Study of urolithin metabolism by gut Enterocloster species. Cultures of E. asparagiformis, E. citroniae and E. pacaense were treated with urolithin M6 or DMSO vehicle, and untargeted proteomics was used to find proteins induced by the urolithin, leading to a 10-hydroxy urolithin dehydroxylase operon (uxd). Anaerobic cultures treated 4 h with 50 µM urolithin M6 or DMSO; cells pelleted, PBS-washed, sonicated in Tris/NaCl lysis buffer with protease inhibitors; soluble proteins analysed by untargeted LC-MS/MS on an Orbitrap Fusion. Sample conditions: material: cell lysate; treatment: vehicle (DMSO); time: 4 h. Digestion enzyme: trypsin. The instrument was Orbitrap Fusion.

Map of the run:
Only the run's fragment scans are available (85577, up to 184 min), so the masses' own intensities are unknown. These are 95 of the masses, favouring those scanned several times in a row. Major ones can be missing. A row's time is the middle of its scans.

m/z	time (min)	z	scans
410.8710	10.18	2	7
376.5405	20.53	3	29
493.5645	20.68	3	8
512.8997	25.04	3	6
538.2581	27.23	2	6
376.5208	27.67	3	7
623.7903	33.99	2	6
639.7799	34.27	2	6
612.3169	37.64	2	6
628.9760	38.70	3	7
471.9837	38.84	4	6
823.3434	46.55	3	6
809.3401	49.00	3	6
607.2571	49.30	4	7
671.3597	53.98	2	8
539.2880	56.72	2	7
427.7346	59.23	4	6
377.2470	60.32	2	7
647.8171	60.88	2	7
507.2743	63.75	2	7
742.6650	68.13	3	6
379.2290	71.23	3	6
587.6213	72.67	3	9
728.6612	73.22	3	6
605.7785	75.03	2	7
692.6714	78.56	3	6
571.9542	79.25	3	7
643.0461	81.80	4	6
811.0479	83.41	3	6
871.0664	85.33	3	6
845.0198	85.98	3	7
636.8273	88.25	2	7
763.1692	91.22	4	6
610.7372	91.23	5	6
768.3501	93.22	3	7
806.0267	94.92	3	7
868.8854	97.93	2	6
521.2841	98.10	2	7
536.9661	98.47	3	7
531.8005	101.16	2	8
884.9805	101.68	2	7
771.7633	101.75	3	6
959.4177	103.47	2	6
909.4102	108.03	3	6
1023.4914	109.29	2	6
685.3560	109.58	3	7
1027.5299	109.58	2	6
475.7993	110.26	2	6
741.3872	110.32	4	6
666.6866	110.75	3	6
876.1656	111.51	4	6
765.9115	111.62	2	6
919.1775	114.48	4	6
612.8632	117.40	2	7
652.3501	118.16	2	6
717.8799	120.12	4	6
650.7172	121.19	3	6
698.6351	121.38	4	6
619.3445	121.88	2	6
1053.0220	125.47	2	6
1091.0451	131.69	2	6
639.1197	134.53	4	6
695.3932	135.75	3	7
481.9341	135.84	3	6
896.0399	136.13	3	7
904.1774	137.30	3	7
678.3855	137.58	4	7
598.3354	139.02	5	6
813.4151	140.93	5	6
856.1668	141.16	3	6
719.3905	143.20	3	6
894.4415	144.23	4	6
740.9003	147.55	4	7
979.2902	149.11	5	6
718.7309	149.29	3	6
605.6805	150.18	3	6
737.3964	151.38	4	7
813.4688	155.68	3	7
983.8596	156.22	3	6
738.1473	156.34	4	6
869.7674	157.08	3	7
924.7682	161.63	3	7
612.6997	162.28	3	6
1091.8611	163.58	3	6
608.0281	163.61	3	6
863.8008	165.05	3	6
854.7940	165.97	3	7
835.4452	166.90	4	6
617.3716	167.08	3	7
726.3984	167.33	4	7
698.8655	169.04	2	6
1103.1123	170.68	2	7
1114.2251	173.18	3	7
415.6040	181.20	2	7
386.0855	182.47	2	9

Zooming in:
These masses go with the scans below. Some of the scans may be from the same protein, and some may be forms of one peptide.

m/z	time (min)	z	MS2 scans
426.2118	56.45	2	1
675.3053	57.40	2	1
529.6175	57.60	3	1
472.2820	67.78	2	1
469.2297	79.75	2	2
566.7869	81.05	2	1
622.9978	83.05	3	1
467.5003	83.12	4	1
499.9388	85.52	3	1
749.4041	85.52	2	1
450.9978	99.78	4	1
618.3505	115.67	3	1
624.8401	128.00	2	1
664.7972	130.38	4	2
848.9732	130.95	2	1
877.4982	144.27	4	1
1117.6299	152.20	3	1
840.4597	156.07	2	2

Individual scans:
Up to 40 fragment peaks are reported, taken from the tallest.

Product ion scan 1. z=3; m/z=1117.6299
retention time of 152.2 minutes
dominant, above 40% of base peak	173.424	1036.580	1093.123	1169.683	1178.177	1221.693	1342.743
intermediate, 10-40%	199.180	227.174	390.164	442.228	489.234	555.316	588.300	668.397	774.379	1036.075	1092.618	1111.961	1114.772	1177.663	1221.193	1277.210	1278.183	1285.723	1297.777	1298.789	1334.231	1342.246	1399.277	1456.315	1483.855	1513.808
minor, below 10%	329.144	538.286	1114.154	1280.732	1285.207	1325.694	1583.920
Annotation: a2+ = 199.180; b2+ = 227.174; int VDN = 329.144; int PYE = 390.164; int IVDN = 442.228; int PYEV = 489.234; b5-NH3+ = 538.286; b5+ = 555.316; int PYEVV = 588.300; b6+ = 668.397; int PYEVVW = 774.379; y17++ = 1036.075; y17++ isotope = 1036.580; y18++ = 1092.618; y18++ isotope = 1093.123; p-NH3+++ = 1111.961; y10+ = 1169.683; y20++ = 1177.663; y21++ = 1221.193; y21++ isotope = 1221.693; b12+ = 1280.732; y22++ = 1285.207; y11+ = 1297.777; y11+ isotope = 1298.789; y23++ = 1342.246; y12+ = 1483.855
Suggested sequence: IIVDNLNQSGILPYEVVWKPTLITNELIR (prob. 90%)

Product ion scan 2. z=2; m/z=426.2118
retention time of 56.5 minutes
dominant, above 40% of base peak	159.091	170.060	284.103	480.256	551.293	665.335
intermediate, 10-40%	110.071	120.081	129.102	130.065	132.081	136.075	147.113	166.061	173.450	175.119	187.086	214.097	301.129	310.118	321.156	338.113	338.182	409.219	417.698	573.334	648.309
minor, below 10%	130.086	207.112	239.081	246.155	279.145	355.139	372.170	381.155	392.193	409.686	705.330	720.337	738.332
Annotation: Y immonium = 136.075; W immonium = 159.091; y1+ = 175.119; b2-NH3+ = 284.103; b2+ = 301.129; y2-NH3+ = 321.156; y2+ = 338.182; b3-NH3+ = 355.139; b3+ = 372.170; y3-NH3+ = 392.193; y3+ = 409.219; p-NH3++ = 417.698; y4+ = 480.256; y5+ = 551.293; y6-NH3+ = 648.309; y6+ = 665.335
Suggested sequence: WNAAAYR (prob. 99%)

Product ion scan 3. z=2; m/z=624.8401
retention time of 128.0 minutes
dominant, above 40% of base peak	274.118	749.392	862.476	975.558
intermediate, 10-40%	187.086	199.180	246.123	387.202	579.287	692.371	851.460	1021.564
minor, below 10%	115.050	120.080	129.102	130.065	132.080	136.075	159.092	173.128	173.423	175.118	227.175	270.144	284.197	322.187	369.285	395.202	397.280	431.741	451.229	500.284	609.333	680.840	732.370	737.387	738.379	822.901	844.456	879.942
Annotation: F immonium = 120.080; W immonium = 159.092; y1+ = 175.118; int IL-CO = 199.180; int IL = 227.175; a2+ = 246.123; b2+ = 274.118; int ILG = 284.197; y2+ = 322.187; b3+ = 387.202; int ILGL = 397.280; y7++ = 431.741; y3+ = 451.229; b4+ = 500.284; y4+ = 579.287; y5+ = 692.371; y6-NH3+ = 732.370; y6+ = 749.392; y7+ = 862.476; y8+ = 975.558
Suggested sequence: SWILGLQEFR (prob. 99%)

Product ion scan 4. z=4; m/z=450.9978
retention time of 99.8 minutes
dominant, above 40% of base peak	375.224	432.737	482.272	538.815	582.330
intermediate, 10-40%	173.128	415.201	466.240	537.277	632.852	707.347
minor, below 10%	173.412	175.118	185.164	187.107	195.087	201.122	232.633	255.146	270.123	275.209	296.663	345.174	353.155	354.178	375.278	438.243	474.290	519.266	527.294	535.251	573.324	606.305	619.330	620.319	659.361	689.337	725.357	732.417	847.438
Annotation: int SL-CO = 173.128; y1+ = 175.118; int GH = 195.087; int SL = 201.122; b4+ = 353.155; b8-H2O++ = 354.178; y6++ = 375.224; y7++ = 432.737; a5+ = 438.243; b5+ = 466.240; y8++ = 482.272; b6-H2O+ = 519.266; b6+ = 537.277; y9++ = 538.815; y10-H2O++ = 573.324; y10++ = 582.330; y5-NH3+ = 619.330; b7-H2O+ = 620.319; y11++ = 632.852; y12-H2O++ = 659.361; b8-H2O+ = 707.347; b8+ = 725.357; y6-NH3+ = 732.417; y7-NH3+ = 847.438
Suggested sequence: TGHGIATSLVDLGTRFR (prob. 99%)

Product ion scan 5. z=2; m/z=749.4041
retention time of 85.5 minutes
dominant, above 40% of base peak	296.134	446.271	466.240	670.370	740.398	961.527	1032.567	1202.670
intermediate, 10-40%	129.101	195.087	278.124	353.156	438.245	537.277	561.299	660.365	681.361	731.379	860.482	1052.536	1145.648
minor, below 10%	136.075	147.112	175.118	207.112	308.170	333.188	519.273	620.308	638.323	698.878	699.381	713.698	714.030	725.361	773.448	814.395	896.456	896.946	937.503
Against scan 4, the neutral mass is about 303.17 Da lighter. Shared peaks include scan 4's b4+, b5+, b6+, b8+ and y1+.
Annotation: y1+ = 175.118; int GH = 195.087; b3-H2O+ = 278.124; b3+ = 296.134; int HGI = 308.170; y3+ = 333.188; b4+ = 353.156; a5+ = 438.245; y4+ = 446.271; b5+ = 466.240; b6+ = 537.277; y5+ = 561.299; b7-H2O+ = 620.308; b7+ = 638.323; y6+ = 660.365; y13++ = 670.370; y14++ = 698.878; y14++ isotope = 699.381; b8+ = 725.361; p-H2O++ = 740.398; y7+ = 773.448; y8+ = 860.482; b10+ = 937.503; y9+ = 961.527; y10+ = 1032.567; b11+ = 1052.536; y11+ = 1145.648; y12+ = 1202.670
Suggested sequence: TGHGIATSLVDLGTR (prob. 99%)

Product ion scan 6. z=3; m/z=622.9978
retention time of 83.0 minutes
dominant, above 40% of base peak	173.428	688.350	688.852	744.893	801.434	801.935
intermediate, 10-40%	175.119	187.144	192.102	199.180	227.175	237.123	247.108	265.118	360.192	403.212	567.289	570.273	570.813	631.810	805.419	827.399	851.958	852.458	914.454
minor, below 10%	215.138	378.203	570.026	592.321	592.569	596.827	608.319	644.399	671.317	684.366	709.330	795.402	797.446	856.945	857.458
Annotation: y1+ = 175.119; int TI-CO = 187.144; int IL-CO = 199.180; int TI = 215.138; int IL = 227.175; a2+ = 237.123; b2-H2O+ = 247.108; b2+ = 265.118; b3-H2O+ = 360.192; b3+ = 378.203; y6++ = 403.212; y9++ = 567.289; y10++ = 631.810; y11++ = 688.350; y11++ isotope = 688.852; y12++ = 744.893; y13++ = 801.434; y13++ isotope = 801.935; y6+ = 805.419; y14++ = 851.958; y14++ isotope = 852.458
Suggested sequence: YTILLEGRDPEEFKR with an M+1 precursor (prob. 99%)

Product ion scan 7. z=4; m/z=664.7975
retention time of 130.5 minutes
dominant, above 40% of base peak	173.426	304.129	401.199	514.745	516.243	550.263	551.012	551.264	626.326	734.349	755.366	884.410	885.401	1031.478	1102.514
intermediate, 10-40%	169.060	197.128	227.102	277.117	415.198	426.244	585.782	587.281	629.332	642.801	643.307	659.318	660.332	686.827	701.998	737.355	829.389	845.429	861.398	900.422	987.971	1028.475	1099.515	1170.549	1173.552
Annotation: no assignments
Suggested sequence: no confident match

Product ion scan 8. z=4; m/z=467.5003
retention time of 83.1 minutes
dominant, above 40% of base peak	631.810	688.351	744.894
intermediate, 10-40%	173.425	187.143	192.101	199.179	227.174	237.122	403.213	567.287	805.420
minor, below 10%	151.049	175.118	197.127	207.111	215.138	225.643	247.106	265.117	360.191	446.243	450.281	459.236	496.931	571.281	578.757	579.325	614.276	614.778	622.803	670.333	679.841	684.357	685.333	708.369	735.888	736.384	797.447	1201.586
Annotation: y1+ = 175.118; int TI-CO = 187.143; int TI-H2O = 197.127; int IL-CO = 199.179; int TI = 215.138; y3++ = 225.643; int IL = 227.174; a2+ = 237.122; b2-H2O+ = 247.106; b2+ = 265.117; b3-H2O+ = 360.191; y6++ = 403.213; y3+ = 450.281; y11+++ = 459.236; y12+++ = 496.931; y9++ = 567.287; y4+ = 579.325; y10-H2O++ = 622.803; y10++ = 631.810; y11-NH3++ = 679.841; y11++ = 688.351; y5+ = 708.369; y12-H2O++ = 735.888; y12-NH3++ = 736.384; y12++ = 744.894; y6+ = 805.420
Suggested sequence: YTILLEGRDPEEFKR with an M+1 precursor (prob. 99%)

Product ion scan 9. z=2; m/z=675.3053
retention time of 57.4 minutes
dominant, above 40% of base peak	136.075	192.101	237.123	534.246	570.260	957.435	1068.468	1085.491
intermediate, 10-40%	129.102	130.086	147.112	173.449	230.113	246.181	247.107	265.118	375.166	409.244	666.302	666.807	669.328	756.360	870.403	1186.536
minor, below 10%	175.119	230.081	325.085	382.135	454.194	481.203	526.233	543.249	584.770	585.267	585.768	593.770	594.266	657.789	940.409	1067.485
Annotation: y1-H2O+ = 129.102; y1-NH3+ = 130.086; Y immonium = 136.075; y1+ = 147.112; int TQ = 230.113; a2+ = 237.123; y2+ = 246.181; b2-H2O+ = 247.107; b2+ = 265.118; int C[+58.0055]Y = 325.085; b3-H2O+ = 375.166; y3+ = 409.244; y9-H2O++ = 534.246; y9++ = 543.249; y4+ = 570.260; y10-H2O++ = 584.770; y10-NH3++ = 585.267; y10-NH3++ isotope = 585.768; y10++ = 593.770; p-H2O++ = 666.302; p-H2O++ isotope = 666.807; y5+ = 669.328; y6+ = 756.360; y7+ = 870.403; y8-NH3+ = 940.409; y8+ = 957.435; y9-H2O+ = 1067.485; y9-NH3+ = 1068.468; y9+ = 1085.491; y10+ = 1186.536
Suggested sequence: YTQSNSVC[+58.0055]YVK (prob. 90%)

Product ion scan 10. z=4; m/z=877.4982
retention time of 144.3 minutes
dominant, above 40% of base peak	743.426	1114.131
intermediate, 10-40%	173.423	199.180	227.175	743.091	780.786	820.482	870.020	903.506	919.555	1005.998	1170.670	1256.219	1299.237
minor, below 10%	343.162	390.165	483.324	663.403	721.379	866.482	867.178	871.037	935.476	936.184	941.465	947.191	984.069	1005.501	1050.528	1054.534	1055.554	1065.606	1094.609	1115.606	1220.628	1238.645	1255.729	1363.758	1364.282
Compared with scan 1, the neutral mass is about 156.10 Da heavier. Shared peaks include that scan's b2+. Shifted by that mass, divided by the ion's charge: scan 1's y17++ to 1114.131 (y18++ here), y18++ to 1170.670 (y19++ here), y20++ to 1255.729 (y21++ here), y21++ to 1299.237 (y22++ here).
Annotation: a2+ = 199.180; b2+ = 227.175; int DNL = 343.162; int PYE = 390.165; y11++ = 663.403; y18+++ = 743.091; y18+++ isotope = 743.426; y19+++ = 780.786; y13++ = 820.482; y22+++ = 866.482; y14++ = 870.020; y15++ = 919.555; y24+++ = 947.191; y16++ = 984.069; b10+ = 1054.534; y17++ = 1065.606; y18++ = 1114.131; y19++ = 1170.670; y21++ = 1255.729; y21++ isotope = 1256.219; y22++ = 1299.237
Suggested sequence: IIVDNLNQSGILPYEVVWKPTLITNELIRR (prob. 90%)

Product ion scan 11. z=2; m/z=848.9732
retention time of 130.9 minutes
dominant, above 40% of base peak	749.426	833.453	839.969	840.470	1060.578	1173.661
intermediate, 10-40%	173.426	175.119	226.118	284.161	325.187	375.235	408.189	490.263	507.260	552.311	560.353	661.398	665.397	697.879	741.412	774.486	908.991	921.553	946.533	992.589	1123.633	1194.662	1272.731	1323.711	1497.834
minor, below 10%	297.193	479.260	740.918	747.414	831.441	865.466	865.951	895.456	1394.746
Annotation: y1+ = 175.119; int PQ = 226.118; int PQV = 325.187; y3+ = 375.235; b4-NH3+ = 408.189; y4+ = 490.263; b5-NH3+ = 507.260; int PQVLN = 552.311; int PQVLNL = 665.397; y13-NH3++ = 740.918; y13++ = 749.426; y7+ = 833.453; p-H2O++ = 839.969; p-H2O++ isotope = 840.470; y8+ = 946.533; y9+ = 1060.578; y10+ = 1173.661; y11+ = 1272.731; y13+ = 1497.834
Suggested sequence: QAPQVLNLPFVDSIR (prob. 99%)
Likely also present: TTVAEAMAFLTGVTKR/2 at m/z 848.46, with y5+ = 560.353; y6+ = 661.398; y7+ = 774.486; y8+ = 921.553; y9+ = 992.589; y10+ = 1123.633; y11+ = 1194.662; y12+ = 1323.711; y13+ = 1394.746

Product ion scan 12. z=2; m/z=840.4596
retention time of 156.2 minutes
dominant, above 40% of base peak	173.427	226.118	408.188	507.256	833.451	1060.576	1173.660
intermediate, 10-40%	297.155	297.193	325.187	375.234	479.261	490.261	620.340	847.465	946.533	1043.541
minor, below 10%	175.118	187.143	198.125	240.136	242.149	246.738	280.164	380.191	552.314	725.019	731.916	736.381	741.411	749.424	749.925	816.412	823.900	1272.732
Against scan 11, this peptide measures about 17.03 Da lighter. The peaks in common include that scan's y3+, y4+, y7+, y8+, y9+, y10+, y11+ and y13++.
Annotation: y1+ = 175.118; int PQ-CO = 198.125; int PQ = 226.118; int APQ = 297.155; int PQV = 325.187; y3+ = 375.234; a4+ = 380.191; b4+ = 408.188; a5+ = 479.261; y4+ = 490.261; b5+ = 507.256; int PQVLN = 552.314; b6+ = 620.340; y13++ = 749.424; y13++ isotope = 749.925; y7+ = 833.451; b8+ = 847.465; y8+ = 946.533; y9-NH3+ = 1043.541; y9+ = 1060.576; y10+ = 1173.660; y11+ = 1272.732
Suggested sequence: (-17.03)-QAPQVLNLPFVDSIR (prob. 99%)

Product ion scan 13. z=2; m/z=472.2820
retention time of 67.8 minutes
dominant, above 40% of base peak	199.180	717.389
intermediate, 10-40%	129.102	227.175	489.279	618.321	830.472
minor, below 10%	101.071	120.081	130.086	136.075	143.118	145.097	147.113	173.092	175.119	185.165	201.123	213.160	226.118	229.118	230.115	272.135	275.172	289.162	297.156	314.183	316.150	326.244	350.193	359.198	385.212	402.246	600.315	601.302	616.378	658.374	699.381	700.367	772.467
Annotation: y1+ = 175.119; int IV-CO = 185.165; a2+ = 199.180; int SL = 201.123; int IV = 213.160; b2+ = 227.175; int VE = 229.118; y2-NH3+ = 272.135; y2+ = 289.162; int VES = 316.150; b3+ = 326.244; y6-H2O++ = 350.193; y6++ = 359.198; y3+ = 402.246; y4+ = 489.279; y5-H2O+ = 600.315; y5+ = 618.321; y6-H2O+ = 699.381; y6-NH3+ = 700.367; y6+ = 717.389; y7+ = 830.472
Suggested sequence: IIVESLNR (prob. 99%)

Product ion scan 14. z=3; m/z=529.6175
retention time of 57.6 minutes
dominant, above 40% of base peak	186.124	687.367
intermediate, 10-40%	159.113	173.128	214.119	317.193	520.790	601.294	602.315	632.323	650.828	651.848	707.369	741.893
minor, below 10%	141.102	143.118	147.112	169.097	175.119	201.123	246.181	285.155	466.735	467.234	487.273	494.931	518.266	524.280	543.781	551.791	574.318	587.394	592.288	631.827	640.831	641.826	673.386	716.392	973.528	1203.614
Annotation: y1+ = 147.112; int VT-CO = 173.128; a2+ = 186.124; int VT = 201.123; b2+ = 214.119; y2+ = 246.181; b3+ = 285.155; y9++ = 487.273; y10++ = 551.791; y5+ = 574.318; y11++ = 602.315; y12++ = 651.848; y6+ = 673.386; y13++ = 687.367; y9+ = 973.528; y11+ = 1203.614
Suggested sequence: NVAVTEGDKVEAQVK (prob. 99%)

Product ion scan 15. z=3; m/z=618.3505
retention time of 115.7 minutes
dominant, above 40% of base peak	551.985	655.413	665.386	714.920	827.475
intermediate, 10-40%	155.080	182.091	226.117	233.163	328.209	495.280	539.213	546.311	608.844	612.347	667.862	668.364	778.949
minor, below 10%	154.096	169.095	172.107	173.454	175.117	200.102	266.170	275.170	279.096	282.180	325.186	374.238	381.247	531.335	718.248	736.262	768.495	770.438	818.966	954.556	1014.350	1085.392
Compared with scan 11, this peptide measures about 156.10 Da heavier. The peaks in common include that scan's y1+. Shifted by that mass, divided by the ion's charge: that scan's y3+ to 531.335 (y4+ here), y13++ to 827.475 (y14++ here).
Annotation: int AP = 169.095; a2+ = 172.107; y1+ = 175.117; b2-H2O+ = 182.091; b2+ = 200.102; int PQ = 226.117; y4++ = 266.170; int PQV = 325.186; y8++ = 495.280; y4+ = 531.335; y14+++ = 551.985; y10++ = 608.844; p-H2O+++ = 612.347; y11++ = 665.386; y12++ = 714.920; y13-NH3++ = 770.438; y13++ = 778.949; y14-NH3++ = 818.966; y14++ = 827.475
Suggested sequence: QAPQVLNLPFVDSIRR (prob. 99%)

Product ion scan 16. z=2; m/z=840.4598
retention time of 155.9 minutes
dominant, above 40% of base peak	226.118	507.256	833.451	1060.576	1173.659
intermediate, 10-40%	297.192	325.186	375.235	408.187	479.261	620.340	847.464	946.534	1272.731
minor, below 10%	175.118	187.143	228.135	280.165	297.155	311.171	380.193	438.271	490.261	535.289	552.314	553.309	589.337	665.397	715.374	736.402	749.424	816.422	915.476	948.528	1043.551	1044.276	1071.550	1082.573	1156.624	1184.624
Same precursor as scan 12 and at about the same time. Shared peaks include that scan's y3+, y4+, y7+, y8+, y9+, y10+, y11+ and y13++.
Annotation: y1+ = 175.118; int PQ = 226.118; int QV = 228.135; int APQ = 297.155; int PQV = 325.186; y3+ = 375.235; a4+ = 380.193; b4+ = 408.187; int PQVL = 438.271; a5+ = 479.261; y4+ = 490.261; b5+ = 507.256; int PQVLN = 552.314; b6+ = 620.340; int PQVLNL = 665.397; y6+ = 736.402; y13++ = 749.424; y7-NH3+ = 816.422; y7+ = 833.451; b8+ = 847.464; y8+ = 946.534; y9-NH3+ = 1043.551; y9+ = 1060.576; y10+ = 1173.659; y11+ = 1272.731
Suggested sequence: (-17.03)-QAPQVLNLPFVDSIR (prob. 99%)

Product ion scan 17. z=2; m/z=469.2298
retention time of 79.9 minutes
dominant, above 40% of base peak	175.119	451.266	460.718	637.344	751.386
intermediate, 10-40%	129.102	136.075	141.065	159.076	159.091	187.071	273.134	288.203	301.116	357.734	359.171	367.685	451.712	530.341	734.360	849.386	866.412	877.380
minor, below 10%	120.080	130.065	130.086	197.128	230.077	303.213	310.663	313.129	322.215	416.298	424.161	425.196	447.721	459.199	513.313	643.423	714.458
Annotation: Y immonium = 136.075; a2+ = 159.076; W immonium = 159.091; y1+ = 175.119; b2+ = 187.071; int DN = 230.077; y2+ = 288.203; b3+ = 301.116; y4-NH3++ = 310.663; y5-NH3++ = 367.685; y6-NH3++ = 425.196; y3+ = 451.266; p-NH3++ = 460.718; y4+ = 637.344; y5-NH3+ = 734.360; y5+ = 751.386; y6-NH3+ = 849.386; y6+ = 866.412
Suggested sequence: ADNWYLR (prob. 99%)

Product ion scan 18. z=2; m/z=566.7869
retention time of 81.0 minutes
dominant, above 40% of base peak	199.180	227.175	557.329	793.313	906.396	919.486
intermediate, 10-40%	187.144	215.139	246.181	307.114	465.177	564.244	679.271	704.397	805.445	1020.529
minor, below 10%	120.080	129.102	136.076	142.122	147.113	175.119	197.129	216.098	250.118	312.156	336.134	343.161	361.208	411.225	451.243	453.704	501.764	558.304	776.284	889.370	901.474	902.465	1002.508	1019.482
Annotation: y1+ = 175.119; a2+ = 199.180; b2+ = 227.175; y2+ = 336.134; int IND = 343.161; y7++ = 453.704; y3+ = 465.177; y4+ = 564.244; y5+ = 679.271; y6-NH3+ = 776.284; y6+ = 793.313; y7-NH3+ = 889.370; y7+ = 906.396; y8+ = 1019.482
Suggested sequence: LIINDVEC[+58.0055]R (prob. 90%)
Likely also present: ITNTFPVDVK/2 at m/z 567.31, with y1+ = 147.113; b2+ = 215.139; y2+ = 246.181; y3+ = 361.208; y5+ = 557.329; y6+ = 704.397; y7+ = 805.445; y8+ = 919.486; y9+ = 1020.529

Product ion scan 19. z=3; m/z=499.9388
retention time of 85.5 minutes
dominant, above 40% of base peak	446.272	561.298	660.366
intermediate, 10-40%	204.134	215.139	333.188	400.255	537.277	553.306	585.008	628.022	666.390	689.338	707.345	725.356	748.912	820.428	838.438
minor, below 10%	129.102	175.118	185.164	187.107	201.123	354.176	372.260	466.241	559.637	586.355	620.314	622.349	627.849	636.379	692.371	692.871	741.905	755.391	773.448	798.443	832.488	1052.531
Same neutral mass as scan 5, in a different charge state and at about the same time. Shared peaks include scan 5's b8+, b11+, y1+, y3+, y4+, y5+, y6+ and y7+.
Annotation: y1+ = 175.118; int SL = 201.123; y3+ = 333.188; b8-H2O++ = 354.176; y4+ = 446.272; b5+ = 466.241; b6+ = 537.277; y5+ = 561.298; b7-H2O+ = 620.314; y6+ = 660.366; b8-H2O+ = 707.345; b8+ = 725.356; y7+ = 773.448; b9-H2O+ = 820.428; b9+ = 838.438; b11+ = 1052.531
Suggested sequence: TGHGIATSLVDLGTR (prob. 99%)

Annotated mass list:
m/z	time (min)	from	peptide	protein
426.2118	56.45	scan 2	WNAAAYR	araA
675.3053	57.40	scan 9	YTQSNSVC[+58.0055]YVK	Phosphoribosylaminoimidazolecarboxamide formyltransferase (A0ABV1DDF9)
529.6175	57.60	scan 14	NVAVTEGDKVEAQVK	a variant or close relative of araA
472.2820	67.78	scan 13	IIVESLNR	a variant or close relative of araA
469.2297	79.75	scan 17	ADNWYLR	Phosphoribosylaminoimidazolecarboxamide formyltransferase (A0ABV1DDF9)
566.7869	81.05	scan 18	LIINDVEC[+58.0055]R	araA
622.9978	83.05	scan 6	YTILLEGRDPEEFKR with an M+1 precursor	araA
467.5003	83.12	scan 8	YTILLEGRDPEEFKR with an M+1 precursor	araA
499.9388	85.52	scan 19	TGHGIATSLVDLGTR	araA
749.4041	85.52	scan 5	TGHGIATSLVDLGTR	araA
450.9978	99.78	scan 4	TGHGIATSLVDLGTRFR	araA
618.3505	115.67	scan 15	QAPQVLNLPFVDSIRR	Phosphoribosylaminoimidazolecarboxamide formyltransferase (A0ABV1DDF9)
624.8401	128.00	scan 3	SWILGLQEFR	araA
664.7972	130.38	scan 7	unknown	-
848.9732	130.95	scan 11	QAPQVLNLPFVDSIR	Phosphoribosylaminoimidazolecarboxamide formyltransferase (A0ABV1DDF9)
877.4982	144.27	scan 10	IIVDNLNQSGILPYEVVWKPTLITNELIRR	araA
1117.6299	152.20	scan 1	IIVDNLNQSGILPYEVVWKPTLITNELIR	araA
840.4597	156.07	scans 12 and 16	(-17.03)-QAPQVLNLPFVDSIR	Phosphoribosylaminoimidazolecarboxamide formyltransferase (A0ABV1DDF9)

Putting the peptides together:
- Scans 1, 2, 3, 4, 5, 6, 8, 10, 13, 14, 18 and 19: 10 peptides of L-arabinose isomerase (araA, A0ABV1DHE7, Enterocloster hominis) or of its close relatives.
- Scans 9, 11, 12, 15, 16 and 17: 4 peptides of Phosphoribosylaminoimidazolecarboxamide formyltransferase (WMQ36_25980, A0ABV1DDF9, Enterocloster hominis). These scans cover residues 227-237 and 262-284 of its 392 residues.